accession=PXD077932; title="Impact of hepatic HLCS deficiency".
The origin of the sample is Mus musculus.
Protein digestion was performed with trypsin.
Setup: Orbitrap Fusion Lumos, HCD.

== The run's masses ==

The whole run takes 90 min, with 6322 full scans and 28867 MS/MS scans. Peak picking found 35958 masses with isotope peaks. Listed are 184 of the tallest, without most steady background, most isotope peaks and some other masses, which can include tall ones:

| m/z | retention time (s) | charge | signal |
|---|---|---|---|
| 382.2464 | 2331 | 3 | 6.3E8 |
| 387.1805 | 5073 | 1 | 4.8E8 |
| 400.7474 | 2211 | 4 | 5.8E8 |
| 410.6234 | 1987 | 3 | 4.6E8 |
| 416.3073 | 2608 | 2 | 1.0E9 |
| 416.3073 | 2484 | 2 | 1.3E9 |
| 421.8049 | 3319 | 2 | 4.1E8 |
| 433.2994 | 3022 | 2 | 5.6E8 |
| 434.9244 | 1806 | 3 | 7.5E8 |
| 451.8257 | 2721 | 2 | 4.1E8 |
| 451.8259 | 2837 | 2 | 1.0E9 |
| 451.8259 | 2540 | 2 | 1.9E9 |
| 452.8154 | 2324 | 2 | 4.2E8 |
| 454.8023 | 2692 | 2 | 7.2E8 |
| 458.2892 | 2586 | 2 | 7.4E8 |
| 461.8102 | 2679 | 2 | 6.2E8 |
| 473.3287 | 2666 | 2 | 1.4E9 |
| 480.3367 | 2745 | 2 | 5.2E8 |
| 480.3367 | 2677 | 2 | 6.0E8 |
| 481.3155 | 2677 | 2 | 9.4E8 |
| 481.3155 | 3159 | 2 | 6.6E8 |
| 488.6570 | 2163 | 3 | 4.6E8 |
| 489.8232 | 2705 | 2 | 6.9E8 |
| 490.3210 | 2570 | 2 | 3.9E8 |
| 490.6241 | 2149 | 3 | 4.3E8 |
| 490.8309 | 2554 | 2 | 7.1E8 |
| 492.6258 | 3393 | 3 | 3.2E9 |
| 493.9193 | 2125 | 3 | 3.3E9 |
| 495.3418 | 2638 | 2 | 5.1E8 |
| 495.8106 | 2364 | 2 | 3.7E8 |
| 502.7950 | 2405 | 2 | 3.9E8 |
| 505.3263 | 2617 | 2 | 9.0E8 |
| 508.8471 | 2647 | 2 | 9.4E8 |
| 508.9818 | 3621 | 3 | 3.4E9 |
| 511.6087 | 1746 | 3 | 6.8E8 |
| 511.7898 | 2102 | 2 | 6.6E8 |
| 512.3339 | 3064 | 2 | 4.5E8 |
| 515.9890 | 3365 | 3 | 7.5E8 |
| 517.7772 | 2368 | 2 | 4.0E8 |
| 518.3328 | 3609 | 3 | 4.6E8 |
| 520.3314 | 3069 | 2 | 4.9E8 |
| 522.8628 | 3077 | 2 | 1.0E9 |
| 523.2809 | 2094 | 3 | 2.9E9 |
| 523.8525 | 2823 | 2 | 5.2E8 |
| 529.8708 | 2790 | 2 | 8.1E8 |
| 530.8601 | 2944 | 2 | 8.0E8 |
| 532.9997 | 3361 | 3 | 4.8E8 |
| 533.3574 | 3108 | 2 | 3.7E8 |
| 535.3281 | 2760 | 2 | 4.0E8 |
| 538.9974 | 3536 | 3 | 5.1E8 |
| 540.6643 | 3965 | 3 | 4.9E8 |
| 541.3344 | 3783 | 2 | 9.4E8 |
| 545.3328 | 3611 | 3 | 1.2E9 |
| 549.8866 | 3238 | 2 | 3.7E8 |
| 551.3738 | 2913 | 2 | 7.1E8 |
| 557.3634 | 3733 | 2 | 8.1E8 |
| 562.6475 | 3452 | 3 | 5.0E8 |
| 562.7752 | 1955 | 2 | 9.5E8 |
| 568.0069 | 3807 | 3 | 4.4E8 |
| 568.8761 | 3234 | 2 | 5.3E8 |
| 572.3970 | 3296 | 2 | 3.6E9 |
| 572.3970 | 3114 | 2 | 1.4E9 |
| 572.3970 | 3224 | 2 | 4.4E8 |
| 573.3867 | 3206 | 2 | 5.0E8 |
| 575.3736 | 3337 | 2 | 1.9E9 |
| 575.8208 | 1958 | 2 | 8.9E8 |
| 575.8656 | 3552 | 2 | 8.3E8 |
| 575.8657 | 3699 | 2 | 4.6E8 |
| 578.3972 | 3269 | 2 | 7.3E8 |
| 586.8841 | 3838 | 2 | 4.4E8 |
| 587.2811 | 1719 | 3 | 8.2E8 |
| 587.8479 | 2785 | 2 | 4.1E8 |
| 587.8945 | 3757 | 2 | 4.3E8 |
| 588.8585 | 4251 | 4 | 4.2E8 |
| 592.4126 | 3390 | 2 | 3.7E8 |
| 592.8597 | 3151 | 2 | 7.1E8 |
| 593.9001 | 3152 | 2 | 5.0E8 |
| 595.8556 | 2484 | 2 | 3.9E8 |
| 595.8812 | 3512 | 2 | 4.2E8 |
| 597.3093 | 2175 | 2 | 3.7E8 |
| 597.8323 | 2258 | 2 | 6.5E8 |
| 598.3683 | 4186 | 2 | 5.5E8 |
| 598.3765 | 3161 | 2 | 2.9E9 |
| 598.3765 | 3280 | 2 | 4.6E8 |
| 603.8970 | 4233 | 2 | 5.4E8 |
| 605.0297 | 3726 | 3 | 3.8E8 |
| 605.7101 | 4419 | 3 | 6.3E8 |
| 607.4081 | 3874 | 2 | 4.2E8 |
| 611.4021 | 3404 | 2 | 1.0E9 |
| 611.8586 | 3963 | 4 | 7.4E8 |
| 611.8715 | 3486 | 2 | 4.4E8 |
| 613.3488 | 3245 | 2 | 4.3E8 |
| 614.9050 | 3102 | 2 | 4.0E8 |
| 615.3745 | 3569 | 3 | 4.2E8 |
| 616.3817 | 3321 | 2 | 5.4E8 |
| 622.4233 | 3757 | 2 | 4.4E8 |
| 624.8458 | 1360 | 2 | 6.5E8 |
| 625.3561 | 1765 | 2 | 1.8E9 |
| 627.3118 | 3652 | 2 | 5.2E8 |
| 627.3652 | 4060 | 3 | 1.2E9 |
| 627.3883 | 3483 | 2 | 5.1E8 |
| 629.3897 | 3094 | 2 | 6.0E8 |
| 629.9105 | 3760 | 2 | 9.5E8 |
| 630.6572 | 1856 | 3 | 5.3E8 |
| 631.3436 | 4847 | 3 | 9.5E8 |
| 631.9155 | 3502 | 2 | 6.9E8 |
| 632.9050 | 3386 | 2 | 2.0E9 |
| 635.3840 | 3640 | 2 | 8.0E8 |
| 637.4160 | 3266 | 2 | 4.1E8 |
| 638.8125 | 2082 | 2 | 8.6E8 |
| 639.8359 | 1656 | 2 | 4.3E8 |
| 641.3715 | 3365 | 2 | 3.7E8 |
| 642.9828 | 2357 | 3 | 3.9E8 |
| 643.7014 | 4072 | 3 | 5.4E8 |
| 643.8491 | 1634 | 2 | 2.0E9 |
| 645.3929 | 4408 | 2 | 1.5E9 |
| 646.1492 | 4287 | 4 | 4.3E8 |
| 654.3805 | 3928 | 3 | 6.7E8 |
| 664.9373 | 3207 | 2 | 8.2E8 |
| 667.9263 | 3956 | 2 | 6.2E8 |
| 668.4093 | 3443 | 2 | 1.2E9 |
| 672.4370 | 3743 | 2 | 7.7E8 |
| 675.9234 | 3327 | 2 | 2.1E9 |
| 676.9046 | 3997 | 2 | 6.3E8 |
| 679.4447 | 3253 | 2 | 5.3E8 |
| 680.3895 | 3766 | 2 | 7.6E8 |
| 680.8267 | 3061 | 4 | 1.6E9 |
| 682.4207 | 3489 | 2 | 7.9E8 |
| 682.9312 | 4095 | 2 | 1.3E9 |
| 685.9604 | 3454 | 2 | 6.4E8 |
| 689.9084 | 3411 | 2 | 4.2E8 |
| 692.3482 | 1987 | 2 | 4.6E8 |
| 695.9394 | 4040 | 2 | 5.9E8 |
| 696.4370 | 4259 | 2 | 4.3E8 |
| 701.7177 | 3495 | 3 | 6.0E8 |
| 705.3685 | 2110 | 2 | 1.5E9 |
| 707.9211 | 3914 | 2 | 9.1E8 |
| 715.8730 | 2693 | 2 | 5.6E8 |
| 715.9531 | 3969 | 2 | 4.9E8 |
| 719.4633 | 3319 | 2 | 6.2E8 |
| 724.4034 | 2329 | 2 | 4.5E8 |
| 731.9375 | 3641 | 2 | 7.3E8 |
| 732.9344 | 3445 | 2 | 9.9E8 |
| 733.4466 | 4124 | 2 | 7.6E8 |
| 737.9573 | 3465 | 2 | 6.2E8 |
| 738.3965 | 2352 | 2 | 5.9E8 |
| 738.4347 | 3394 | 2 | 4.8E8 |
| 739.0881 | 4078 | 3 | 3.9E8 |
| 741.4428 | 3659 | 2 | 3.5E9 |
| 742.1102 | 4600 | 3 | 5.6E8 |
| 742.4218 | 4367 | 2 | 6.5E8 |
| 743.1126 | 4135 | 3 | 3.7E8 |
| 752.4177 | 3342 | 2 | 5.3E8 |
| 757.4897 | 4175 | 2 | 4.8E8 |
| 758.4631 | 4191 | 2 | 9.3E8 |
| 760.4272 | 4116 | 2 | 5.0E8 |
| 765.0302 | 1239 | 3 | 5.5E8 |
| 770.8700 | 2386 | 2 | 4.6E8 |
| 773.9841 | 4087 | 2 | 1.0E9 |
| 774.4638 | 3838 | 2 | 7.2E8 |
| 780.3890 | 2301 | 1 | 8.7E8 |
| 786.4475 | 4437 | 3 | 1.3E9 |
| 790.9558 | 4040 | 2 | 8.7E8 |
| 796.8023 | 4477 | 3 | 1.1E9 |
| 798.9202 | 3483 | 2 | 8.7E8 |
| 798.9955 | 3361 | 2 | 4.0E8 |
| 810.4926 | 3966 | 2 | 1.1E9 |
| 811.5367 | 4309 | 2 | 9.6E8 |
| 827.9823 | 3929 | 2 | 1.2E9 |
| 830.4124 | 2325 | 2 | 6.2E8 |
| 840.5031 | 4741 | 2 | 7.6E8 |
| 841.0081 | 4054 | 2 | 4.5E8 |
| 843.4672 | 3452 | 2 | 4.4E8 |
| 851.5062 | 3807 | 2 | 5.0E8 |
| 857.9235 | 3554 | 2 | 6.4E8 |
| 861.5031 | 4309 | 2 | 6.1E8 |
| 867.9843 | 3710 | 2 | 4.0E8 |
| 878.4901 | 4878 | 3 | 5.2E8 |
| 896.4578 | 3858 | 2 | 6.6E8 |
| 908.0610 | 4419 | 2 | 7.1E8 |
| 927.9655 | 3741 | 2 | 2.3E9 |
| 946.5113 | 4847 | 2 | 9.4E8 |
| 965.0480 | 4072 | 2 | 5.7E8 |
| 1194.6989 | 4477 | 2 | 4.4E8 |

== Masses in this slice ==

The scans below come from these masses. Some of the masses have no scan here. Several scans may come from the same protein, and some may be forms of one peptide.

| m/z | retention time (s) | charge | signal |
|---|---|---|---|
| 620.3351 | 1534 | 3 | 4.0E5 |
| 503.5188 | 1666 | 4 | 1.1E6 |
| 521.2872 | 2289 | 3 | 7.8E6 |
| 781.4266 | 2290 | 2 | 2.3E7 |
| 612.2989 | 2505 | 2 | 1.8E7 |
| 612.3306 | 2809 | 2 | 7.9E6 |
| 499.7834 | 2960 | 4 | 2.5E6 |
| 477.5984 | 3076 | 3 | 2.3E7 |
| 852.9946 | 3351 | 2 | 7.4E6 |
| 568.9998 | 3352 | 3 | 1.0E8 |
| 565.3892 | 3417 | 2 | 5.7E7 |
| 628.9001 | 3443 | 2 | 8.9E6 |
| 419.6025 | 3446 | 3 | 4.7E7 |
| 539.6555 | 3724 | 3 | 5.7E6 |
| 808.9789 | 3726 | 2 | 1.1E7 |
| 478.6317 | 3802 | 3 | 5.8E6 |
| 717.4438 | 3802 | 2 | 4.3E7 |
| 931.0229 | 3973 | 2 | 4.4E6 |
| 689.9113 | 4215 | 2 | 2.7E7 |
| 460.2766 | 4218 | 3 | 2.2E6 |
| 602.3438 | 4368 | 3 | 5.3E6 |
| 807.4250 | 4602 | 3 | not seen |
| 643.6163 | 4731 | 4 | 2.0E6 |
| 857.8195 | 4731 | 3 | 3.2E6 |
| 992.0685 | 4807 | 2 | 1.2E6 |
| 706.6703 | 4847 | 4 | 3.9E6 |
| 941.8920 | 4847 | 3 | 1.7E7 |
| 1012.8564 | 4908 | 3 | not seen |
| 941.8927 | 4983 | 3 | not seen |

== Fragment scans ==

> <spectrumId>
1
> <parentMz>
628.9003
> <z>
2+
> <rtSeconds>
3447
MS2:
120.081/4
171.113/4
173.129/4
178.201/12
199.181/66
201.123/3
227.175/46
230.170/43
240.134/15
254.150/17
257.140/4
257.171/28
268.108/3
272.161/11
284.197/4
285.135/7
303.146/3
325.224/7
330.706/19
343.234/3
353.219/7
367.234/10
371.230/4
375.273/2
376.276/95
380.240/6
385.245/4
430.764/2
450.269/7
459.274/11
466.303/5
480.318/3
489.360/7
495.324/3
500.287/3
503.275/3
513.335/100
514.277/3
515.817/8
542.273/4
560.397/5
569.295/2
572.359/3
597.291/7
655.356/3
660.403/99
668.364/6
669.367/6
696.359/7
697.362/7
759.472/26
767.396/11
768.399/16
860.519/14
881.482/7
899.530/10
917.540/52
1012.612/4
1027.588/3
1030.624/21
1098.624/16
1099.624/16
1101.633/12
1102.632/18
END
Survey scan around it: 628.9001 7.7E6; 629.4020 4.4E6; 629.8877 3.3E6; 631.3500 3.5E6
Peak annotations: 376.28 is y1 | 513.34 is y2 | 660.40 is y3 | 759.47 is y4 | 380.24 is y4^2 | 860.52 is y5 | 430.76 is y5^2 | 917.54 is y6 | 459.27 is y6^2 | 1030.62 is y7 | 515.82 is y7^2 | 572.36 is y8^2 | 227.18 is b2 | 495.32 is y2-H2O | 899.53 is y6-H2O | 450.27 is y6-H2O^2 | 1012.61 is y7-H2O | 480.32 is b5-H2O | 199.18 is a2 | 171.11 is int(IG) | 173.13 is int(TV-CO) | 201.12 is int(TV) | 254.15 is int(IGT-H2O) | 257.14 is int(FH-CO) | 272.16 is int(IGT) | 284.20 is int(LIG) | 285.14 is int(FH) | 371.23 is int(IGTV) | 385.25 is int(LIGT) | 120.08 is Imm-F | 230.17 is intact tag
Leading candidate: LLIGTVFHK(+229.16)
Match confidence: 0.99
From: Serum paraoxonase/arylesterase 1 (Pon1, P52430)

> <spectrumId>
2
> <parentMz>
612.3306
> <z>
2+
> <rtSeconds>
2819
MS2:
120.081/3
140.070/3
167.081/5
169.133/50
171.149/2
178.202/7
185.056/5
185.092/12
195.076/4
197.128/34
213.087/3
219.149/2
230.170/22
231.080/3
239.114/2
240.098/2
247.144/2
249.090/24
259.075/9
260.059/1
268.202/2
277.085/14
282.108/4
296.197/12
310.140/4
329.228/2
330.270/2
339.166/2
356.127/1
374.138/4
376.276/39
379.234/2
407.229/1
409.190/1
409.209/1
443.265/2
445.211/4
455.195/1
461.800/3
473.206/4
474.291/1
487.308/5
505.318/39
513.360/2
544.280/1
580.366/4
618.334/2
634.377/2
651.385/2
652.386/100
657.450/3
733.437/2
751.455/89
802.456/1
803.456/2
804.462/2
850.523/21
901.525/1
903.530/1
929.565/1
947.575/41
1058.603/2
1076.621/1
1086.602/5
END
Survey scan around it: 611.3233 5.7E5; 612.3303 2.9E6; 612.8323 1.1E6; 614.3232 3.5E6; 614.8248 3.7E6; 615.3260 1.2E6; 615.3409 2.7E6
Peak annotations: 376.28 is y1 | 505.32 is y2 | 652.39 is y3 | 751.46 is y4 | 850.52 is y5 | 947.58 is y6 | 474.29 is y6^2 | 1076.62 is y7 | 277.09 is b2 | 374.14 is b3 | 473.21 is b4 | 487.31 is y2-H2O | 634.38 is y3-H2O | 929.57 is y6-H2O | 1058.60 is y7-H2O | 213.09 is b2-CH4SO | 259.08 is b2-H2O | 310.14 is b3-CH4SO | 356.13 is b3-H2O | 409.21 is b4-CH4SO | 455.20 is b4-H2O | 249.09 is a2 | 445.21 is a4 | 169.13 is int(PV-CO) | 197.13 is int(PV) | 219.15 is int(VF-CO) | 247.14 is int(VF) | 296.20 is int(PVV) | 443.27 is int(PVVF) | 120.08 is Imm-F | 230.17 is intact tag
Leading candidate: M(+15.99)EPVVFEK(+229.16)
Match confidence: 0.99
From: Stromal membrane-associated protein 2 (Smap2, Q7TN29)

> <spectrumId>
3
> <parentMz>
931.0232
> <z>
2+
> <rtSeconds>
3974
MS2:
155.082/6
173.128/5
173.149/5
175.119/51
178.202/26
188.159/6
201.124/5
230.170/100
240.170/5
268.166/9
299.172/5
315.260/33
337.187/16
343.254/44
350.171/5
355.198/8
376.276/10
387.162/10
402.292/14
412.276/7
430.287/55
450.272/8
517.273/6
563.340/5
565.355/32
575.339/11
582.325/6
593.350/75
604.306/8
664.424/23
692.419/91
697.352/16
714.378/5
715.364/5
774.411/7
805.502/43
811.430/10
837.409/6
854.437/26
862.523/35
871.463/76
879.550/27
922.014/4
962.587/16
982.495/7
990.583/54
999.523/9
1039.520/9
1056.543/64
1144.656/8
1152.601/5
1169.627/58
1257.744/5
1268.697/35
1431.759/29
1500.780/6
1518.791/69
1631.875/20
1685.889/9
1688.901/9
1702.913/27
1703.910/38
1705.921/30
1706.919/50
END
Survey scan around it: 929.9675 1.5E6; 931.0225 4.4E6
Peak annotations: 175.12 is y1 | 517.27 is y4 | 604.31 is y5 | 774.41 is y7 | 871.46 is y8 | 999.52 is y9 | 1056.54 is y10 | 1169.63 is y11 | 1268.70 is y12 | 1431.76 is y13 | 1518.79 is y14 | 343.25 is b1 | 430.29 is b2 | 593.35 is b3 | 692.42 is b4 | 805.50 is b5 | 862.52 is b6 | 990.58 is b7 | 1144.66 is b9 | 1257.74 is b10 | 387.16 is y3-NH3 | 854.44 is y8-NH3 | 982.50 is y9-NH3 | 1039.52 is y10-NH3 | 1152.60 is y11-NH3 | 1500.78 is y14-H2O | 412.28 is b2-H2O | 575.34 is b3-H2O | 315.26 is a1 | 402.29 is a2 | 565.36 is a3 | 664.42 is a4 | 962.59 is a7 | 922.01 is precursor-H2O^2 | 155.08 is int(PG) | 173.13 is int(LS-CO) | 201.12 is int(LS) | 268.17 is int(PGL) | 299.17 is int(LGQ) | 350.17 is int(SYV) | 355.20 is int(PGLS) | 582.33 is int(PGLSLN) | 230.17 is intact tag
Leading candidate: (+229.16)-LSYVLGQPGLSLNDR
Match confidence: 0.99
From: 60 kDa lysophospholipase (Aspg, A0JNU3)

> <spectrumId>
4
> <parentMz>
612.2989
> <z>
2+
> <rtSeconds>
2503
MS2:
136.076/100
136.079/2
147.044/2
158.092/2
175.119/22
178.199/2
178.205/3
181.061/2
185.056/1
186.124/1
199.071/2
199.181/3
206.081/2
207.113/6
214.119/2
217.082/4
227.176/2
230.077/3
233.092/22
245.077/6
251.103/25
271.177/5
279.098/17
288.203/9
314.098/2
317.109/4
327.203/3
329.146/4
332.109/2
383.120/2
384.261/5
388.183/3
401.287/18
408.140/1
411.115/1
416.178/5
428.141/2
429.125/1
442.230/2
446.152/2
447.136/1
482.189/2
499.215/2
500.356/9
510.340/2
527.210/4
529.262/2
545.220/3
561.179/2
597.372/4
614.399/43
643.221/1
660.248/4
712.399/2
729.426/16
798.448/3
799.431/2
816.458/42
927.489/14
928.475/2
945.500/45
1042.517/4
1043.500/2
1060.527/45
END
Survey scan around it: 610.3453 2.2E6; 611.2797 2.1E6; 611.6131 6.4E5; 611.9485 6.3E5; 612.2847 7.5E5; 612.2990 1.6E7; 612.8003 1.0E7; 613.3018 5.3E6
Peak annotations: 175.12 is y1 | 288.20 is y2 | 401.29 is y3 | 500.36 is y4 | 614.40 is y5 | 729.43 is y6 | 816.46 is y7 | 945.50 is y8 | 1060.53 is y9 | 279.10 is b2 | 408.14 is b3 | 158.09 is y1-NH3 | 271.18 is y2-NH3 | 384.26 is y3-NH3 | 597.37 is y5-NH3 | 712.40 is y6-NH3 | 798.45 is y7-H2O | 799.43 is y7-NH3 | 927.49 is y8-H2O | 928.48 is y8-NH3 | 1042.52 is y9-H2O | 1043.50 is y9-NH3 | 251.10 is a2 | 186.12 is int(NV-CO) | 199.07 is int(ES-H2O) | 199.18 is int(LI-CO) | 214.12 is int(NV) | 217.08 is int(ES) | 227.18 is int(LI) | 230.08 is int(DN) | 245.08 is int(DE) | 314.10 is int(DES-H2O) | 317.11 is int(SDN) | 327.20 is int(NVL) | 329.15 is int(DNV) | 332.11 is int(DES) | 416.18 is int(SDNV) | 442.23 is int(DNVL) | 446.15 is int(ESDN) | 447.14 is int(DESD) | 136.08 is Imm-Y
Leading candidate: YDESDNVLIR
Match confidence: 0.99
From: Mitochondrial import inner membrane translocase subunit TIM44 (Timm44, O35857)

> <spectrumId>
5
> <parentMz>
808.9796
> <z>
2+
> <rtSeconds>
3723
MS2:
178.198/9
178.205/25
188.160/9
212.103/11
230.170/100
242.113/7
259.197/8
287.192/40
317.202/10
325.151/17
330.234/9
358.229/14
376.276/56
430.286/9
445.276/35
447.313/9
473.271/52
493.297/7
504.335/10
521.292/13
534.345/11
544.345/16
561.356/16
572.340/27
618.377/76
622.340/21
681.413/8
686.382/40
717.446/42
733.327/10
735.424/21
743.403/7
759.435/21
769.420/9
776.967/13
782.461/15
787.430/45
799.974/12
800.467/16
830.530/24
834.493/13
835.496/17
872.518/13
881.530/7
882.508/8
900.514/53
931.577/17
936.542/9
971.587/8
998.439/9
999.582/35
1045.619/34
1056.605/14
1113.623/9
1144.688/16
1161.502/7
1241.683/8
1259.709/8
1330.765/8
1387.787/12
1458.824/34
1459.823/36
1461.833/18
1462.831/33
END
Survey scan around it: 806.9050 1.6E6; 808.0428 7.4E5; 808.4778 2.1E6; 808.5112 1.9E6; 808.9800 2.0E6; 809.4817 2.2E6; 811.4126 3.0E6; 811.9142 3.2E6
Peak annotations: 376.28 is y1 | 504.34 is y2 | 561.36 is y3 | 618.38 is y4 | 717.45 is y5 | 830.53 is y6 | 931.58 is y7 | 1045.62 is y8 | 1144.69 is y9 | 1330.77 is y10 | 287.19 is b1 | 473.27 is b2 | 572.34 is b3 | 686.38 is b4 | 787.43 is b5 | 900.51 is b6 | 999.58 is b7 | 1056.61 is b8 | 1113.62 is b9 | 1241.68 is b10 | 769.42 is b5-H2O | 882.51 is b6-H2O | 259.20 is a1 | 445.28 is a2 | 544.35 is a3 | 759.44 is a5 | 872.52 is a6 | 971.59 is a7 | 799.97 is precursor-H2O^2 | 800.47 is precursor-NH3^2 | 230.17 is intact tag
Leading candidate: (+229.16)-GWVNTLVGGQK(+229.16)
Match confidence: 0.99
From: Insulin-degrading enzyme (Ide, Q9JHR7)

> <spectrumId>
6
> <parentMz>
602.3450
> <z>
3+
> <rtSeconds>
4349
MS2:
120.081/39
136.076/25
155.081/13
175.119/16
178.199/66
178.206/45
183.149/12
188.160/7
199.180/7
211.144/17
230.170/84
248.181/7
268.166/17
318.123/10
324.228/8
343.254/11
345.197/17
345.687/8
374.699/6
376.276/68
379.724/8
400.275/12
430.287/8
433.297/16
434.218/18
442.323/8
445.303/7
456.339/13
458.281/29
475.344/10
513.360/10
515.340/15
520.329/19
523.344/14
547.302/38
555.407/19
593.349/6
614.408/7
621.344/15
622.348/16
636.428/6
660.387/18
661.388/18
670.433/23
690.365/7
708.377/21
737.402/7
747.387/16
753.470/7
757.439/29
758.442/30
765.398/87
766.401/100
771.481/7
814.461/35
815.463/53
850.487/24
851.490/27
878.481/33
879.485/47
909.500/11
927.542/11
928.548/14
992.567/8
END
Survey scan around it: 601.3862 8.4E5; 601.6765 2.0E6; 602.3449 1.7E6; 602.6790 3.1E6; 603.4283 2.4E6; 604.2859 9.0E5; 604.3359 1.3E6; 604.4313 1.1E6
Peak annotations: 175.12 is y1 | 434.22 is y3 | 547.30 is y4 | 660.39 is y5 | 757.44 is y6 | 814.46 is y7 | 927.54 is y8 | 345.20 is b1 | 458.28 is b2 | 621.34 is b3 | 708.38 is b4 | 765.40 is b5 | 878.48 is b6 | 318.12 is y2-NH3 | 690.37 is b4-H2O | 747.39 is b5-H2O | 430.29 is a2 | 593.35 is a3 | 737.40 is a5 | 850.49 is a6 | 268.17 is int(IGP) | 324.23 is int(PLI) | 136.08 is Imm-Y | 230.17 is intact tag
Leading candidate: (+229.16)-DLYSGLIGPLIVC(+57.02)R
Match confidence: 0.99
From: Ceruloplasmin (Cp, Q61147)

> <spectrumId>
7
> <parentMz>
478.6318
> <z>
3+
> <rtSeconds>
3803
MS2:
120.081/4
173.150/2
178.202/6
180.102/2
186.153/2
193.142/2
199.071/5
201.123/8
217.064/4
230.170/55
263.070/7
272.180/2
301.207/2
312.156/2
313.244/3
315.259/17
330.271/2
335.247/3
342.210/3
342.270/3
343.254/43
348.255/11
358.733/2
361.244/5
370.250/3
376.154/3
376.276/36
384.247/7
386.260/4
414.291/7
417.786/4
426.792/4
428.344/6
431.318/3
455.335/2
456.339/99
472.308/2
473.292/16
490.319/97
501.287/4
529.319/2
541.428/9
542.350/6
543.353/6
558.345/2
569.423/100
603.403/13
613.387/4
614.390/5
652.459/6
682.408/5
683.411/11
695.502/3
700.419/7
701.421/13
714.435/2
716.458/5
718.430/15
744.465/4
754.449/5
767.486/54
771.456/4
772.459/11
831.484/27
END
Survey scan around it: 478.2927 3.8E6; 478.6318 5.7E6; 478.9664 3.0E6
Peak annotations: 376.28 is y1 | 490.32 is y2 | 603.40 is y3 | 718.43 is y4 | 343.25 is b1 | 456.34 is b2 | 569.42 is b3 | 716.46 is b4 | 831.48 is b5 | 472.31 is y2-H2O | 473.29 is y2-NH3 | 700.42 is y4-H2O | 652.46 is b4-CH4SO | 767.49 is b5-CH4SO | 315.26 is a1 | 428.34 is a2 | 541.43 is a3 | 263.07 is int(M(+15.99)D) | 376.15 is int(LM(+15.99)D) | 230.17 is intact tag
Leading candidate: (+229.16)-ILLM(+15.99)DLNK(+229.16)
Match confidence: 0.99
From: Serum paraoxonase/arylesterase 1 (Pon1, P52430)

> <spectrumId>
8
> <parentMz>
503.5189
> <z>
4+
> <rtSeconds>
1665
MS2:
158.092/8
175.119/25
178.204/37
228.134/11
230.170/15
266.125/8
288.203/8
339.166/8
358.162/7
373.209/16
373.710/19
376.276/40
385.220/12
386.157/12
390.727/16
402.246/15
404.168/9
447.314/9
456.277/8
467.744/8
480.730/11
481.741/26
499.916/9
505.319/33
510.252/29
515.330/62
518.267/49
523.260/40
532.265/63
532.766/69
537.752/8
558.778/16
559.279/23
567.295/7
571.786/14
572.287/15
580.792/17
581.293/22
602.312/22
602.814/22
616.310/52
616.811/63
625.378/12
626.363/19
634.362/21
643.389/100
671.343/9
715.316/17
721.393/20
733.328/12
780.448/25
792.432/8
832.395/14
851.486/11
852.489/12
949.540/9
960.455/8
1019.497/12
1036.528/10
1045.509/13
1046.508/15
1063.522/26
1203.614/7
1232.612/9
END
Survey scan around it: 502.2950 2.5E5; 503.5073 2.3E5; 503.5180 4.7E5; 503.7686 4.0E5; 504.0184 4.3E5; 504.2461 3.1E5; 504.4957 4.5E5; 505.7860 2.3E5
Peak annotations: 175.12 is y1 | 288.20 is y2 | 402.25 is y3 | 515.33 is y4 | 643.39 is y5 | 780.45 is y6 | 390.73 is y6^2 | 851.49 is y7 | 481.74 is b7^2 | 1063.52 is b8 | 532.27 is b8^2 | 580.79 is b9^2 | 616.31 is b10^2 | 158.09 is y1-NH3 | 385.22 is y3-NH3 | 626.36 is y5-NH3 | 456.28 is b2-NH3 | 1045.51 is b8-H2O | 523.26 is b8-H2O^2 | 571.79 is b9-H2O^2 | 228.13 is int(LN) | 266.13 is int(HQ) | 230.17 is intact tag | 532.77 is b8^2 isotope | 572.29 is b9-H2O^2 isotope | 581.29 is b9^2 isotope | 616.81 is b10^2 isotope | 1046.51 is b8-H2O isotope
Leading candidate: (+229.16)-SREESSGTPAHQLNLR
Match confidence: 0.99
From: Fermitin family homolog 2 (Fermt2, Q8CIB5)

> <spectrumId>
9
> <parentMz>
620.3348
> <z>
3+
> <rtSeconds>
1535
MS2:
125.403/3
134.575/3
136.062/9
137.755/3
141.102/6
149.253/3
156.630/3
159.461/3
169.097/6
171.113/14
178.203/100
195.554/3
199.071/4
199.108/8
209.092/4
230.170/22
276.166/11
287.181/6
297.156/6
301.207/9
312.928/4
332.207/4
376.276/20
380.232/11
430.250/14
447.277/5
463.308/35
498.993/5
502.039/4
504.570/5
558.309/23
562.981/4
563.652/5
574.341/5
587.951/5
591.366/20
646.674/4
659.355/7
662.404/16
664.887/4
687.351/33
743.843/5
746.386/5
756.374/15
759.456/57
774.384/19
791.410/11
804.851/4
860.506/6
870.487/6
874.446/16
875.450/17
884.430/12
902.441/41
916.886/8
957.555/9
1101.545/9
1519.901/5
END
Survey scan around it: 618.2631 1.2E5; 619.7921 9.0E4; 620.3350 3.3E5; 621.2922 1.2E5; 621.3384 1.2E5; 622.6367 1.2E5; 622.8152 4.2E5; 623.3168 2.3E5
Peak annotations: 376.28 is y1 | 463.31 is y2 | 591.37 is y3 | 662.40 is y4 | 759.46 is y5 | 380.23 is y5^2 | 860.51 is y6 | 957.56 is y7 | 301.21 is b1 | 430.25 is b2 | 558.31 is b3 | 687.35 is b4 | 774.38 is b5 | 902.44 is b6 | 574.34 is y3-NH3 | 287.18 is y3-H2O^2 | 756.37 is b5-H2O | 884.43 is b6-H2O | 659.36 is a4 | 746.39 is a5 | 874.45 is a6 | 141.10 is int(PA-CO) | 169.10 is int(PA) | 171.11 is int(PT-CO) | 199.11 is int(PT) | 297.16 is int(PAQ) | 230.17 is intact tag | 875.45 is a6 isotope
Leading candidate: (+229.16)-AEQESQPTPAQSK(+229.16)
Match confidence: 0.99
From: Synaptotagmin-like protein 1 (Sytl1, Q99N80)

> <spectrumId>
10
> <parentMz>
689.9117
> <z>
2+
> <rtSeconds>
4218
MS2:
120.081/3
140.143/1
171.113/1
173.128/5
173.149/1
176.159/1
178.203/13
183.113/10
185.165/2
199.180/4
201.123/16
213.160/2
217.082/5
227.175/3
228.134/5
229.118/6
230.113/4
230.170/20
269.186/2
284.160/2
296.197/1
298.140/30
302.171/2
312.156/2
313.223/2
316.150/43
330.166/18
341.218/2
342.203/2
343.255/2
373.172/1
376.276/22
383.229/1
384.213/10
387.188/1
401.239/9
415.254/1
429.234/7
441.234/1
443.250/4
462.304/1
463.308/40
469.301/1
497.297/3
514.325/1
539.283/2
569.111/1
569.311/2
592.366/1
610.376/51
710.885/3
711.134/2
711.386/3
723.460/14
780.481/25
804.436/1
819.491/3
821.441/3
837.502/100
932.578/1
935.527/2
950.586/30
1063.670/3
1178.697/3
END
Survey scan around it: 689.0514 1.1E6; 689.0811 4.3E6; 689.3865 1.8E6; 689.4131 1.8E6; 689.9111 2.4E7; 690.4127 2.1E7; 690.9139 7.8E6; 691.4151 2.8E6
Peak annotations: 376.28 is y1 | 463.31 is y2 | 610.38 is y3 | 723.46 is y4 | 780.48 is y5 | 837.50 is y6 | 950.59 is y7 | 1063.67 is y8 | 1178.70 is y9 | 201.12 is b2 | 316.15 is b3 | 429.23 is b4 | 592.37 is y3-H2O | 819.49 is y6-H2O | 932.58 is y7-H2O | 183.11 is b2-H2O | 298.14 is b3-H2O | 173.13 is a2 | 401.24 is a4 | 171.11 is int(LG) | 199.18 is int(LL-CO) | 217.08 is int(TD) | 227.18 is int(LL) | 228.13 is int(LGG) | 229.12 is int(DL) | 312.16 is int(TDL-H2O) | 330.17 is int(TDL) | 341.22 is int(LLGG) | 342.20 is int(DLL) | 443.25 is int(TDLL) | 120.08 is Imm-F | 230.17 is intact tag
Leading candidate: VTDLLGGLFSK(+229.16)
Match confidence: 0.99
From: Mitochondrial import inner membrane translocase subunit TIM44 (Timm44, O35857)

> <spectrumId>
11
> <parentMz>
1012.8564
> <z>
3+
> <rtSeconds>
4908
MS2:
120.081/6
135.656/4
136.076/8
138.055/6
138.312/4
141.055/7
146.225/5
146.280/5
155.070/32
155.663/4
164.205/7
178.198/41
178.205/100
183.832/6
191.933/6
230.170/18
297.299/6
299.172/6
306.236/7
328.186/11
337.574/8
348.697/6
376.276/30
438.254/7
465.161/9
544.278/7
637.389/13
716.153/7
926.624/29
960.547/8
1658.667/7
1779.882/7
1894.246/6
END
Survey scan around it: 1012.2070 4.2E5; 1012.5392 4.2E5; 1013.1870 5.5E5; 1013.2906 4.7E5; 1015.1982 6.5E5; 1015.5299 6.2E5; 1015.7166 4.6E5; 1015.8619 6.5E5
Peak annotations: no ion series assigned
Leading candidate: unknown

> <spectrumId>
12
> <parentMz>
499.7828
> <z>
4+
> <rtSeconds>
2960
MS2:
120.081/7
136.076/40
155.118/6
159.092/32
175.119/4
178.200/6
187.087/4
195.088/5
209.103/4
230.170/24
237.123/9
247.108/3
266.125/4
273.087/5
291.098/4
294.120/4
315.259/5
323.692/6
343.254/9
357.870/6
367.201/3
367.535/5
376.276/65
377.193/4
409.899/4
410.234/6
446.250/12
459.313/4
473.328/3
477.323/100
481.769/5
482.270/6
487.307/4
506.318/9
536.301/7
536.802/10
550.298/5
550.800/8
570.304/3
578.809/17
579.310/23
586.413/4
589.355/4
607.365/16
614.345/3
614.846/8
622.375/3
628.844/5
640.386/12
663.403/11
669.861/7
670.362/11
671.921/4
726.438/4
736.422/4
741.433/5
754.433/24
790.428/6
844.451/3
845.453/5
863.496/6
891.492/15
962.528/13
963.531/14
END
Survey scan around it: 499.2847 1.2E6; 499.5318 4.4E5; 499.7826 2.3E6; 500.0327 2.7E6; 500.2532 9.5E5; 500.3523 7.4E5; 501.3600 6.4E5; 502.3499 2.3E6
Peak annotations: 376.28 is y1 | 477.32 is y2 | 640.39 is y3 | 741.43 is y4 | 343.25 is b1 | 506.32 is b2 | 607.37 is b3 | 754.43 is b4 | 891.49 is b5 | 446.25 is b5^2 | 962.53 is b6 | 481.77 is b6^2 | 550.30 is b7^2 | 367.20 is b7^3 | 578.81 is b8^2 | 459.31 is y2-H2O | 622.38 is y3-H2O | 589.36 is b3-H2O | 736.42 is b4-H2O | 669.86 is b10-H2O^2 | 315.26 is a1 | 726.44 is a4 | 863.50 is a5 | 195.09 is int(HG) | 209.10 is int(HA) | 266.13 is int(AHG) | 120.08 is Imm-F | 136.08 is Imm-Y | 230.17 is intact tag | 482.27 is b6^2 isotope | 579.31 is b8^2 isotope | 963.53 is b6 isotope
Leading candidate: (+229.16)-IYTFHAHGVTYTK(+229.16)
Match confidence: 0.99
From: Ceruloplasmin (Cp, Q61147)

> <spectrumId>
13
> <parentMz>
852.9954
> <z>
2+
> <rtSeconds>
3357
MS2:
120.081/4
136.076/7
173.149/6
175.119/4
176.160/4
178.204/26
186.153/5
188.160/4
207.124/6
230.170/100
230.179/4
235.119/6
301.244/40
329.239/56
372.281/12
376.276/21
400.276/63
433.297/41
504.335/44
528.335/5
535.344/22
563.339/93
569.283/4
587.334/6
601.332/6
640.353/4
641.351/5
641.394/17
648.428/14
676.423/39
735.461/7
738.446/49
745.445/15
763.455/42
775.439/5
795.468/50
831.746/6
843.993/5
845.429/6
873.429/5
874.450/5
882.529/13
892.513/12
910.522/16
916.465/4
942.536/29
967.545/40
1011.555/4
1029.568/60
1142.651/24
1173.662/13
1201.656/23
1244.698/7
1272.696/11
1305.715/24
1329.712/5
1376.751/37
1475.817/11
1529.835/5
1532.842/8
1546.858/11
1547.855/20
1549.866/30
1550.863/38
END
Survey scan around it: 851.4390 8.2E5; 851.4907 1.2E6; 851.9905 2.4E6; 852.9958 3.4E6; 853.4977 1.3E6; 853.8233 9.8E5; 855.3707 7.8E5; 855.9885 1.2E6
Peak annotations: 376.28 is y1 | 433.30 is y2 | 504.34 is y3 | 641.39 is y4 | 738.45 is y5 | 795.47 is y6 | 942.54 is y7 | 1029.57 is y8 | 1142.65 is y9 | 1305.72 is y10 | 1376.75 is y11 | 329.24 is b1 | 400.28 is b2 | 563.34 is b3 | 676.42 is b4 | 763.46 is b5 | 910.52 is b6 | 967.55 is b7 | 1201.66 is b9 | 601.33 is b9^2 | 1272.70 is b10 | 1329.71 is b11 | 1011.56 is y8-H2O | 745.45 is b5-H2O | 892.51 is b6-H2O | 301.24 is a1 | 372.28 is a2 | 535.34 is a3 | 648.43 is a4 | 735.46 is a5 | 882.53 is a6 | 1173.66 is a9 | 1244.70 is a10 | 843.99 is precursor-H2O^2 | 207.12 is int(PH-CO) | 235.12 is int(PH) | 120.08 is Imm-F | 136.08 is Imm-Y | 230.17 is intact tag
Leading candidate: (+229.16)-VAYISFGPHAGK(+229.16)
Match confidence: 0.99
From: Large ribosomal subunit protein eL14 (Rpl14, Q9CR57)

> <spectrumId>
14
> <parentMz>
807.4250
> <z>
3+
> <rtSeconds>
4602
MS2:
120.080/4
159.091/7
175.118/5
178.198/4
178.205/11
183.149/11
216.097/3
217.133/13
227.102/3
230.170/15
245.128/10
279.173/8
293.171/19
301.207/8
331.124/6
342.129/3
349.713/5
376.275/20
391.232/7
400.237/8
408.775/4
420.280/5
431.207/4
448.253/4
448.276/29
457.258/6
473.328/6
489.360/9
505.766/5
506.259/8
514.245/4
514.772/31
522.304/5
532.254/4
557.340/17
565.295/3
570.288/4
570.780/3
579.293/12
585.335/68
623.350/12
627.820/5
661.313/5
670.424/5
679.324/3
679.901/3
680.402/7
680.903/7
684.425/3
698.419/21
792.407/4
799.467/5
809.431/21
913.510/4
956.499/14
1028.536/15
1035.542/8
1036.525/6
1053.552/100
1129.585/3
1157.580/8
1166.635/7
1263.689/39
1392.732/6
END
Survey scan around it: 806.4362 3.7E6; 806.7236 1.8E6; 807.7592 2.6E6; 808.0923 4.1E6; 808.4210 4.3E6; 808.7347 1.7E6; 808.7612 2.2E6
Peak annotations: 175.12 is y1 | 522.30 is y4 | 623.35 is y5 | 809.43 is y6 | 956.50 is y7 | 1053.55 is y8 | 1166.64 is y9 | 1263.69 is y10 | 1392.73 is y11 | 301.21 is b1 | 448.28 is b2 | 585.34 is b3 | 293.17 is b3^2 | 698.42 is b4 | 349.71 is b4^2 | 799.47 is b5 | 400.24 is b5^2 | 913.51 is b6 | 457.26 is b6^2 | 1028.54 is b7 | 514.77 is b7^2 | 1157.58 is b8 | 579.29 is b8^2 | 627.82 is b9^2 | 245.13 is y2-NH3 | 792.41 is y6-NH3 | 1035.54 is y8-H2O | 1036.53 is y8-NH3 | 680.40 is b4-H2O | 391.23 is b5-H2O^2 | 448.25 is b6-H2O^2 | 505.77 is b7-H2O^2 | 506.26 is b7-NH3^2 | 570.29 is b8-H2O^2 | 570.78 is b8-NH3^2 | 420.28 is a2 | 557.34 is a3 | 670.42 is a4 | 1129.59 is a8 | 216.10 is int(TN) | 227.10 is int(EP) | 331.12 is int(TND) | 342.13 is int(DEP) | 431.21 is int(PFW) | 532.25 is int(PFWT) | 679.32 is int(PFWTF) | 120.08 is Imm-F | 159.09 is Imm-W | 230.17 is intact tag
Leading candidate: (+229.16)-AFHITNDEPIPFWTFLSR
Match confidence: 0.99
From: Sterol-4-alpha-carboxylate 3-dehydrogenase, decarboxylating (Nsdhl, Q9R1J0)

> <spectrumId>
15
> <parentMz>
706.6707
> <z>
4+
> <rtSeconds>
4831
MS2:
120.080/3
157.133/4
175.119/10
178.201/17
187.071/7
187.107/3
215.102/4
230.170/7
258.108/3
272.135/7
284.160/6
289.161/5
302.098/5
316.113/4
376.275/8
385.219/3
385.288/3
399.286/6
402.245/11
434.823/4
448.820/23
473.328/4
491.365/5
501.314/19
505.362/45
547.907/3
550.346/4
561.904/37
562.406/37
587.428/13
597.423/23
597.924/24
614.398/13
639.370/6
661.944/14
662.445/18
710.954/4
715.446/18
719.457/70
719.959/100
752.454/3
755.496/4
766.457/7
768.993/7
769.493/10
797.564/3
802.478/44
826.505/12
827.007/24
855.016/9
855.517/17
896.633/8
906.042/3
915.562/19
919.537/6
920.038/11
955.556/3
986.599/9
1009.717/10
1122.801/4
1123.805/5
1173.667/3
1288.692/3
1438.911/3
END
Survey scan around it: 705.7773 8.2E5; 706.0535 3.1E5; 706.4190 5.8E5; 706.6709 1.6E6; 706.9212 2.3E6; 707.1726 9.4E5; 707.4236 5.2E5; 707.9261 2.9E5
Peak annotations: 175.12 is y1 | 289.16 is y2 | 402.25 is y3 | 501.31 is y4 | 614.40 is y5 | 715.45 is y6 | 802.48 is y7 | 915.56 is y8 | 986.60 is y9 | 587.43 is b1 | 797.56 is b3 | 399.29 is b3^2 | 896.63 is b4 | 448.82 is b4^2 | 1009.72 is b5 | 505.36 is b5^2 | 1122.80 is b6 | 561.90 is b6^2 | 597.42 is b7^2 | 661.94 is b8^2 | 719.46 is b9^2 | 768.99 is b10^2 | 826.51 is b11^2 | 855.02 is b12^2 | 919.54 is b13^2 | 272.14 is y2-NH3 | 385.22 is y3-NH3 | 187.07 is int(GE) | 187.11 is int(DV-CO) | 215.10 is int(DV) | 258.11 is int(GEA) | 302.10 is int(DGE) | 316.11 is int(AED) | 230.17 is intact tag | 562.41 is b6^2 isotope | 597.92 is b7^2 isotope | 662.45 is b8^2 isotope | 719.96 is b9^2 isotope | 769.49 is b10^2 isotope | 855.52 is b12^2 isotope | 920.04 is b13^2 isotope | 1123.81 is b6 isotope
Leading candidate: (+229.16)-K(+229.16)PLVIIAEDVDGEALSTLVLNR
Match confidence: 0.99
From: 60 kDa heat shock protein, mitochondrial (Hspd1, P63038)

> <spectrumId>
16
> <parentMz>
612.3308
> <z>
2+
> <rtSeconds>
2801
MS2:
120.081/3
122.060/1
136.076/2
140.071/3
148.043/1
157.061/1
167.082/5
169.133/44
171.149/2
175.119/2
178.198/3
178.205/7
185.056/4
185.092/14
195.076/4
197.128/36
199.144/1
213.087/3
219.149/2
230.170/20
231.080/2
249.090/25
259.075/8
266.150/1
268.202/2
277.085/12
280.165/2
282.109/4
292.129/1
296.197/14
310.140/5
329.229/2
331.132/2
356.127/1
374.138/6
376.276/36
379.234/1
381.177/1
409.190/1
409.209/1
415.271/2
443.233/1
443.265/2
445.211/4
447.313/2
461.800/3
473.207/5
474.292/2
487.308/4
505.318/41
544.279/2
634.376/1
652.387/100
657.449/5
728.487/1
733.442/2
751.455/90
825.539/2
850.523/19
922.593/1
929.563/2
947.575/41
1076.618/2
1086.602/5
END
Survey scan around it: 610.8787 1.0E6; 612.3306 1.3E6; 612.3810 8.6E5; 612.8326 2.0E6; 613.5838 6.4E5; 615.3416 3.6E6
The same precursor as scan 2 and at about the same time. Recurring here: that scan's y1, y2, y3, y4, y5, y6, y6^2 and y7.
Peak annotations: 376.28 is y1 | 505.32 is y2 | 652.39 is y3 | 751.46 is y4 | 850.52 is y5 | 947.58 is y6 | 474.29 is y6^2 | 1076.62 is y7 | 277.09 is b2 | 374.14 is b3 | 473.21 is b4 | 487.31 is y2-H2O | 634.38 is y3-H2O | 733.44 is y4-H2O | 929.56 is y6-H2O | 213.09 is b2-CH4SO | 259.08 is b2-H2O | 310.14 is b3-CH4SO | 356.13 is b3-H2O | 409.21 is b4-CH4SO | 249.09 is a2 | 445.21 is a4 | 169.13 is int(PV-CO) | 171.15 is int(VV-CO) | 197.13 is int(PV) | 199.14 is int(VV) | 296.20 is int(PVV) | 443.27 is int(PVVF) | 120.08 is Imm-F | 230.17 is intact tag
Leading candidate: M(+15.99)EPVVFEK(+229.16)
Match confidence: 0.99
From: Stromal membrane-associated protein 2 (Smap2, Q7TN29)

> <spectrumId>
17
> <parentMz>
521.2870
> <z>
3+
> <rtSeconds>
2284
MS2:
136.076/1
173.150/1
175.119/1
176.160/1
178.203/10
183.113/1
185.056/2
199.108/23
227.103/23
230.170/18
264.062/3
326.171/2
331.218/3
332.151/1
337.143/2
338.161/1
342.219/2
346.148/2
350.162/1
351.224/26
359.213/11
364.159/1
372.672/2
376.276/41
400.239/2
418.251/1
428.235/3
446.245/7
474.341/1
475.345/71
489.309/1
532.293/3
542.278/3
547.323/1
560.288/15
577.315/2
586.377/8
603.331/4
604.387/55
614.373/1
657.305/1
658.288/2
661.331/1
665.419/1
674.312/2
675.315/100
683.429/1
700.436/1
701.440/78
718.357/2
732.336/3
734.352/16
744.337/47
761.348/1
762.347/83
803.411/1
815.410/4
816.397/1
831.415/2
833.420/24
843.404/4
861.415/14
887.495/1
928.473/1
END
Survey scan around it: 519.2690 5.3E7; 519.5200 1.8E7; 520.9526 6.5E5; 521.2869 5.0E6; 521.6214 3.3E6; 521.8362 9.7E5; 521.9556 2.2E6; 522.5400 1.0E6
Peak annotations: 376.28 is y1 | 475.35 is y2 | 604.39 is y3 | 701.44 is y4 | 351.22 is y4^2 | 359.21 is b1 | 446.25 is b2 | 560.29 is b3 | 675.32 is b4 | 762.35 is b5 | 861.42 is b6 | 586.38 is y3-H2O | 683.43 is y4-H2O | 342.22 is y4-H2O^2 | 428.24 is b2-H2O | 542.28 is b3-H2O | 657.31 is b4-H2O | 658.29 is b4-NH3 | 744.34 is b5-H2O | 843.40 is b6-H2O | 331.22 is a1 | 418.25 is a2 | 532.29 is a3 | 734.35 is a5 | 833.42 is a6 | 199.11 is int(PE-CO) | 227.10 is int(PE) | 326.17 is int(VPE) | 230.17 is intact tag
Leading candidate: (+229.16)-ESNDSVPEVK(+229.16)
Match confidence: 0.99
From: Hydroxysteroid dehydrogenase-like protein 2 (Hsdl2, Q2TPA8)

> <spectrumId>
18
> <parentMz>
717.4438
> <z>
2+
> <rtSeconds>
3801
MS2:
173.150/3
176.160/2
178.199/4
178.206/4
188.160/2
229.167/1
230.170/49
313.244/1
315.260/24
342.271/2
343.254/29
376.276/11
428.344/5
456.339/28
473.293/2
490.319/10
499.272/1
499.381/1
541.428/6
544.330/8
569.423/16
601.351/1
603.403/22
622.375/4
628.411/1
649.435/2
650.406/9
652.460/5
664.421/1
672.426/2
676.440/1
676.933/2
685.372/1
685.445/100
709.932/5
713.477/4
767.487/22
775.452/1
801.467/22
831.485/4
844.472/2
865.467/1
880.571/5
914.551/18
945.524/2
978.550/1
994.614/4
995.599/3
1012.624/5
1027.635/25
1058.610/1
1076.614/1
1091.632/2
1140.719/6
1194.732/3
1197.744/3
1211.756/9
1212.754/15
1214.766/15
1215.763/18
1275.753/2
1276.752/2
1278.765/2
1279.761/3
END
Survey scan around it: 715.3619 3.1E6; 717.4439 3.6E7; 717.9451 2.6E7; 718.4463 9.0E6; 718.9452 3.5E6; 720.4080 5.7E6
Same neutral mass as scan 7, in a different charge state and at about the same time. Shared peaks include that scan's b1, b2, b3, b5, y1, y2 and y3.
Peak annotations: 376.28 is y1 | 490.32 is y2 | 603.40 is y3 | 865.47 is y5 | 978.55 is y6 | 1091.63 is y7 | 343.25 is b1 | 456.34 is b2 | 569.42 is b3 | 831.49 is b5 | 1058.61 is b7 | 473.29 is y2-NH3 | 801.47 is y5-CH4SO | 914.55 is y6-CH4SO | 1027.64 is y7-CH4SO | 652.46 is b4-CH4SO | 767.49 is b5-CH4SO | 880.57 is b6-CH4SO | 994.61 is b7-CH4SO | 315.26 is a1 | 428.34 is a2 | 541.43 is a3 | 685.45 is precursor-CH4SO^2 | 230.17 is intact tag
Leading candidate: (+229.16)-ILLM(+15.99)DLNK(+229.16)
Match confidence: 0.99
From: Serum paraoxonase/arylesterase 1 (Pon1, P52430)

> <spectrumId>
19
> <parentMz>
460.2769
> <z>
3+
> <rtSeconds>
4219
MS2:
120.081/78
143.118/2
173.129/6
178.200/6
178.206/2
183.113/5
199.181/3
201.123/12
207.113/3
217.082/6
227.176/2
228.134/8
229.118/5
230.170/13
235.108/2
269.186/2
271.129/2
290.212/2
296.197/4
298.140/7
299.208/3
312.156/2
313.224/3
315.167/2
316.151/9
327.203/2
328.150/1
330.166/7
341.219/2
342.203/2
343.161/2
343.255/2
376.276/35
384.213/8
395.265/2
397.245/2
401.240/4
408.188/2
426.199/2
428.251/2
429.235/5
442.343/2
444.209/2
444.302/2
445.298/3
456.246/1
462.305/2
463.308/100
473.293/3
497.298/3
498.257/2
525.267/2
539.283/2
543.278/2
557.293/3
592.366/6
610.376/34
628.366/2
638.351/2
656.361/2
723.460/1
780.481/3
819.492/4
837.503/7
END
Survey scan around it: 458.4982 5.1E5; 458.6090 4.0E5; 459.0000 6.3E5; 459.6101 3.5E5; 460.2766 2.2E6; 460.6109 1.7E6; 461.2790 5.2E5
Same neutral mass as scan 10, at another charge and at about the same time. Shared peaks include scan 10's b3, b4, y1, y2, y3, y4, y5 and y6.
Peak annotations: 376.28 is y1 | 463.31 is y2 | 610.38 is y3 | 723.46 is y4 | 780.48 is y5 | 837.50 is y6 | 201.12 is b2 | 316.15 is b3 | 429.24 is b4 | 656.36 is b7 | 445.30 is y2-H2O | 592.37 is y3-H2O | 819.49 is y6-H2O | 183.11 is b2-H2O | 298.14 is b3-H2O | 638.35 is b7-H2O | 173.13 is a2 | 401.24 is a4 | 628.37 is a7 | 199.18 is int(LL-CO) | 207.11 is int(FS-CO) | 217.08 is int(TD) | 227.18 is int(LL) | 228.13 is int(LGG) | 229.12 is int(DL) | 235.11 is int(FS) | 312.16 is int(TDL-H2O) | 330.17 is int(TDL) | 341.22 is int(LLGG) | 342.20 is int(DLL) | 120.08 is Imm-F | 230.17 is intact tag
Leading candidate: VTDLLGGLFSK(+229.16)
Match confidence: 0.99
From: Mitochondrial import inner membrane translocase subunit TIM44 (Timm44, O35857)

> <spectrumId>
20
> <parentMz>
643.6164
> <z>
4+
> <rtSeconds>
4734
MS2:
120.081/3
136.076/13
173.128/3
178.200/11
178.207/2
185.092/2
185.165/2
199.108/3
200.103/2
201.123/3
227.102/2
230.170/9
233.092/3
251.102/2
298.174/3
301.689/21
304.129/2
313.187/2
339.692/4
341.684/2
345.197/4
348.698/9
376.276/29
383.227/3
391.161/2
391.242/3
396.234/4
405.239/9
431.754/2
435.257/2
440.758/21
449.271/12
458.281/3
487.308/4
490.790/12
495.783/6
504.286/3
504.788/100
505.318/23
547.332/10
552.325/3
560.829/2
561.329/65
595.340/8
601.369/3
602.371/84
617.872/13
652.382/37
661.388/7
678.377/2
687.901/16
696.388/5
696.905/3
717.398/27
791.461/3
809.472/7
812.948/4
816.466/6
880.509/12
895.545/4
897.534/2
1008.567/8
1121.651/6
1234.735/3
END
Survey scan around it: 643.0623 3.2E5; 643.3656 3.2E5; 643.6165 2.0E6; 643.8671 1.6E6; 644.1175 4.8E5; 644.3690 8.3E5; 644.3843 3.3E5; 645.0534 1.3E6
Peak annotations: 376.28 is y1 | 505.32 is y2 | 602.37 is y3 | 301.69 is y3^2 | 717.40 is y4 | 816.47 is y5 | 345.20 is b1 | 458.28 is b2 | 595.34 is b3 | 298.17 is b3^2 | 696.39 is b4 | 348.70 is b4^2 | 809.47 is b5 | 405.24 is b5^2 | 880.51 is b6 | 440.76 is b6^2 | 1008.57 is b7 | 504.79 is b7^2 | 1121.65 is b8 | 561.33 is b8^2 | 1234.74 is b9 | 617.87 is b9^2 | 661.39 is b10^2 | 696.91 is b11^2 | 487.31 is y2-H2O | 678.38 is b4-H2O | 339.69 is b4-H2O^2 | 791.46 is b5-H2O | 396.23 is b5-H2O^2 | 431.75 is b6-H2O^2 | 495.78 is b7-H2O^2 | 552.33 is b8-H2O^2 | 652.38 is b10-H2O^2 | 687.90 is b11-H2O^2 | 812.95 is b13-H2O^2 | 173.13 is int(IS-CO) | 199.11 is int(PE-CO) | 200.10 is int(AQ) | 201.12 is int(IS) | 227.10 is int(PE) | 233.09 is int(YS-H2O) | 251.10 is int(YS) | 313.19 is int(LAQ) | 136.08 is Imm-Y | 230.17 is intact tag
Leading candidate: (+229.16)-DIHTLAQLISAYSLVDPEK(+229.16)
Match confidence: 0.99
From: Signal recognition particle subunit SRP72 (Srp72, F8VQC1)

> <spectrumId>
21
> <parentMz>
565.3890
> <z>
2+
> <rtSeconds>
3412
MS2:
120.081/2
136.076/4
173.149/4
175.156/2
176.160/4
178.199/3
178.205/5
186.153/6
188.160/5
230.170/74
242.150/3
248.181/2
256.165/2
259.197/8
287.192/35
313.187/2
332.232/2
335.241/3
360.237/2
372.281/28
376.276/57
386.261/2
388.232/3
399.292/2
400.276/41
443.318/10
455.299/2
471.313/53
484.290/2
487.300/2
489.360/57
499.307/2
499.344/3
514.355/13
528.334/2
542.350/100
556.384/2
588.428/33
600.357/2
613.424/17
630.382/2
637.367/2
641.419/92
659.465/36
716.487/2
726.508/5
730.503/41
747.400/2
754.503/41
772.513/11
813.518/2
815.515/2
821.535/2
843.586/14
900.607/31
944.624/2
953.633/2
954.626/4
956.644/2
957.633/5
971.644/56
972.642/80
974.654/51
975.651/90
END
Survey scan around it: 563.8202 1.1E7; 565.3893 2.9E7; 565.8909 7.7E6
Peak annotations: 376.28 is y1 | 489.36 is y2 | 588.43 is y3 | 659.47 is y4 | 730.50 is y5 | 843.59 is y6 | 287.19 is b1 | 400.28 is b2 | 471.31 is b3 | 542.35 is b4 | 641.42 is b5 | 754.50 is b6 | 259.20 is a1 | 372.28 is a2 | 443.32 is a3 | 514.36 is a4 | 613.42 is a5 | 726.51 is a6 | 556.38 is precursor-H2O^2 | 242.15 is int(AAV) | 256.17 is int(LAA) | 230.17 is intact tag
Leading candidate: (+229.16)-GLAAVLK(+229.16)
Match confidence: 0.99
From: 60 kDa lysophospholipase (Aspg, A0JNU3)

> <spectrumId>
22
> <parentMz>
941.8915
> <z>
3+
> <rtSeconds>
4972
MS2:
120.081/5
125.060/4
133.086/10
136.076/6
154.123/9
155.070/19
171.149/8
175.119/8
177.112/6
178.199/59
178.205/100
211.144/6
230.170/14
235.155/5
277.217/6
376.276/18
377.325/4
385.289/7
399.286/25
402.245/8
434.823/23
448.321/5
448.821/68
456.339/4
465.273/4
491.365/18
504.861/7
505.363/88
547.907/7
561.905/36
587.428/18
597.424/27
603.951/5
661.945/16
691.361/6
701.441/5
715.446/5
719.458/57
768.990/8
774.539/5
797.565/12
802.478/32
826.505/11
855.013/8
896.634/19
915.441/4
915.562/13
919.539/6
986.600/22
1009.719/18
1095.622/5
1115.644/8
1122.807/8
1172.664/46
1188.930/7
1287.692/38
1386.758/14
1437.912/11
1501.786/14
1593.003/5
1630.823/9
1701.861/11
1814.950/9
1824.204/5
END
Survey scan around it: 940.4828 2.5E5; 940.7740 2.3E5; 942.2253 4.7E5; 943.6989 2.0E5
Same neutral mass as scan 15, at another charge, but 2 min later. Recurring here: that scan's b12^2, b13^2, y1, y3, y6, y7, y8 and y9.
Peak annotations: 175.12 is y1 | 402.25 is y3 | 715.45 is y6 | 802.48 is y7 | 915.56 is y8 | 986.60 is y9 | 1115.64 is y10 | 1172.66 is y11 | 1287.69 is y12 | 1386.76 is y13 | 1501.79 is y14 | 1630.82 is y15 | 1701.86 is y16 | 1814.95 is y17 | 587.43 is b1 | 797.57 is b3 | 399.29 is b3^2 | 896.63 is b4 | 448.82 is b4^2 | 1009.72 is b5 | 505.36 is b5^2 | 1122.81 is b6 | 561.91 is b6^2 | 597.42 is b7^2 | 661.95 is b8^2 | 1437.91 is b9 | 719.46 is b9^2 | 768.99 is b10^2 | 826.51 is b11^2 | 855.01 is b12^2 | 919.54 is b13^2 | 211.14 is int(PL) | 230.17 is intact tag
Leading candidate: (+229.16)-K(+229.16)PLVIIAEDVDGEALSTLVLNR
Match confidence: 0.99
From: 60 kDa heat shock protein, mitochondrial (Hspd1, P63038)

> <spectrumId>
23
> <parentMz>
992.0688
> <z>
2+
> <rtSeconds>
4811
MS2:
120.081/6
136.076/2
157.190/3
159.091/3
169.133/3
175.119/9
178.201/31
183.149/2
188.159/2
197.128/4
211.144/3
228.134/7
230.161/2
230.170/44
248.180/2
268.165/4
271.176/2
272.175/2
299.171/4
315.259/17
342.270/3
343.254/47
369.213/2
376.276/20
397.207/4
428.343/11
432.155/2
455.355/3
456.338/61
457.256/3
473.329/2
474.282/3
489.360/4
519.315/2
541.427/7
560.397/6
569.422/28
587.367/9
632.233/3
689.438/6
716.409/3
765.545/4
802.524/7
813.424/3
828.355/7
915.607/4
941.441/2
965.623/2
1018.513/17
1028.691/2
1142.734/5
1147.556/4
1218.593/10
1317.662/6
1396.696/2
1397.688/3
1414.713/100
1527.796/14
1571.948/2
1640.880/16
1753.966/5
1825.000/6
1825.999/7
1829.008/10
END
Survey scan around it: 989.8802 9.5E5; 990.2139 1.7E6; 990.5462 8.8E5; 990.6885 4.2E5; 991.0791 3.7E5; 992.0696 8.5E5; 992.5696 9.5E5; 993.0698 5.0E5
Peak annotations: 175.12 is y1 | 474.28 is y3 | 587.37 is y4 | 716.41 is y5 | 1018.51 is y8 | 1147.56 is y9 | 1218.59 is y10 | 1317.66 is y11 | 1414.71 is y12 | 1527.80 is y13 | 1640.88 is y14 | 343.25 is b1 | 456.34 is b2 | 569.42 is b3 | 765.55 is b5 | 965.62 is b7 | 271.18 is y2-NH3 | 457.26 is y3-NH3 | 813.42 is y6-NH3 | 1396.70 is y12-H2O | 1397.69 is y12-NH3 | 315.26 is a1 | 428.34 is a2 | 541.43 is a3 | 169.13 is int(PV-CO) | 183.15 is int(IP-CO) | 197.13 is int(PV) | 211.14 is int(IP) | 268.17 is int(PVA) | 397.21 is int(PVAE) | 432.16 is int(EGMN) | 159.09 is Imm-W | 230.17 is intact tag
Leading candidate: (+229.16)-LLIPVAEGMNEIWLR
Match confidence: 0.99
From: Fermitin family homolog 2 (Fermt2, Q8CIB5)

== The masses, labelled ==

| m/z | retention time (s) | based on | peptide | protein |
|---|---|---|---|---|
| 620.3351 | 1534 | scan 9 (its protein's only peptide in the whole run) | (+229.16)-AEQESQPTPAQSK(+229.16) | Sytl1 (rests on one peptide) |
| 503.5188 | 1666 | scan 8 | (+229.16)-SREESSGTPAHQLNLR | Fermt2 |
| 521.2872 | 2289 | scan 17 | (+229.16)-ESNDSVPEVK(+229.16) | Hsdl2 |
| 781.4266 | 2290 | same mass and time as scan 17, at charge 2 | (+229.16)-ESNDSVPEVK(+229.16) | Hsdl2 |
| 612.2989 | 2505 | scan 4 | YDESDNVLIR | Timm44 |
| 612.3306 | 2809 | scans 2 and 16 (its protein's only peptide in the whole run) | M(+15.99)EPVVFEK(+229.16) | Smap2 (rests on one peptide) |
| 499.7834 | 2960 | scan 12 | (+229.16)-IYTFHAHGVTYTK(+229.16) | Cp |
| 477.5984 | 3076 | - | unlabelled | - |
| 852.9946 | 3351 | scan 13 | (+229.16)-VAYISFGPHAGK(+229.16) | Rpl14 |
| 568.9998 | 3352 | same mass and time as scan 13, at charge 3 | (+229.16)-VAYISFGPHAGK(+229.16) | Rpl14 |
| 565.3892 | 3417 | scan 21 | (+229.16)-GLAAVLK(+229.16) | Aspg |
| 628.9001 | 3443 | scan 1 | LLIGTVFHK(+229.16) | Pon1 |
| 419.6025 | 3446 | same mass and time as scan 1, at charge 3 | LLIGTVFHK(+229.16) | Pon1 |
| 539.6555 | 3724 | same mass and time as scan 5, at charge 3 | (+229.16)-GWVNTLVGGQK(+229.16) | Ide |
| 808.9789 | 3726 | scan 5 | (+229.16)-GWVNTLVGGQK(+229.16) | Ide |
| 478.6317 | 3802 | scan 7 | (+229.16)-ILLM(+15.99)DLNK(+229.16) | Pon1 |
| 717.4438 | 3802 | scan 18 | (+229.16)-ILLM(+15.99)DLNK(+229.16) | Pon1 |
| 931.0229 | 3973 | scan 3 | (+229.16)-LSYVLGQPGLSLNDR | Aspg |
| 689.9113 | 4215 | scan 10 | VTDLLGGLFSK(+229.16) | Timm44 |
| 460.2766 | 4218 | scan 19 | VTDLLGGLFSK(+229.16) | Timm44 |
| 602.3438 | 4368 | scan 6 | (+229.16)-DLYSGLIGPLIVC(+57.02)R | Cp |
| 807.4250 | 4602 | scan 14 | (+229.16)-AFHITNDEPIPFWTFLSR | Nsdhl |
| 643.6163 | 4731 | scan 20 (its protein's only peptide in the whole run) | (+229.16)-DIHTLAQLISAYSLVDPEK(+229.16) | Srp72 (rests on one peptide) |
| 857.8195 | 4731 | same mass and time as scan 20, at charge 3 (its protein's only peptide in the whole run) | (+229.16)-DIHTLAQLISAYSLVDPEK(+229.16) | Srp72 (rests on one peptide) |
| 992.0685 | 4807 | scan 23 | (+229.16)-LLIPVAEGMNEIWLR | Fermt2 |
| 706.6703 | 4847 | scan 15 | (+229.16)-K(+229.16)PLVIIAEDVDGEALSTLVLNR | Hspd1 |
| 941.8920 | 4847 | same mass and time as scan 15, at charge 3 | (+229.16)-K(+229.16)PLVIIAEDVDGEALSTLVLNR | Hspd1 |
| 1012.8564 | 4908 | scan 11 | unlabelled | - |
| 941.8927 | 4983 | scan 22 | (+229.16)-K(+229.16)PLVIIAEDVDGEALSTLVLNR | Hspd1 |

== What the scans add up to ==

- Scans 1, 7 and 18: 2 peptides of Serum paraoxonase/arylesterase 1 (Pon1, P52430). These scans cover residues 85-92 and 341-349 of its 355 residues.
- Scans 3 and 21: 2 peptides of 60 kDa lysophospholipase (Aspg, A0JNU3). These scans cover residues 34-40 and 334-348 of its 564 residues.
- Scans 4, 10 and 19: 2 peptides of Mitochondrial import inner membrane translocase subunit TIM44 (Timm44, O35857). These scans cover residues 265-274 and 283-293 of its 452 residues.
- Scans 6 and 12: 2 peptides of Ceruloplasmin (Cp, Q61147). These scans cover residues 116-128 and 883-896 of its 1061 residues.
- Scans 8 and 23: 2 peptides of Fermitin family homolog 2 (Fermt2, Q8CIB5). These scans cover residues 409-424 and 443-457 of its 680 residues.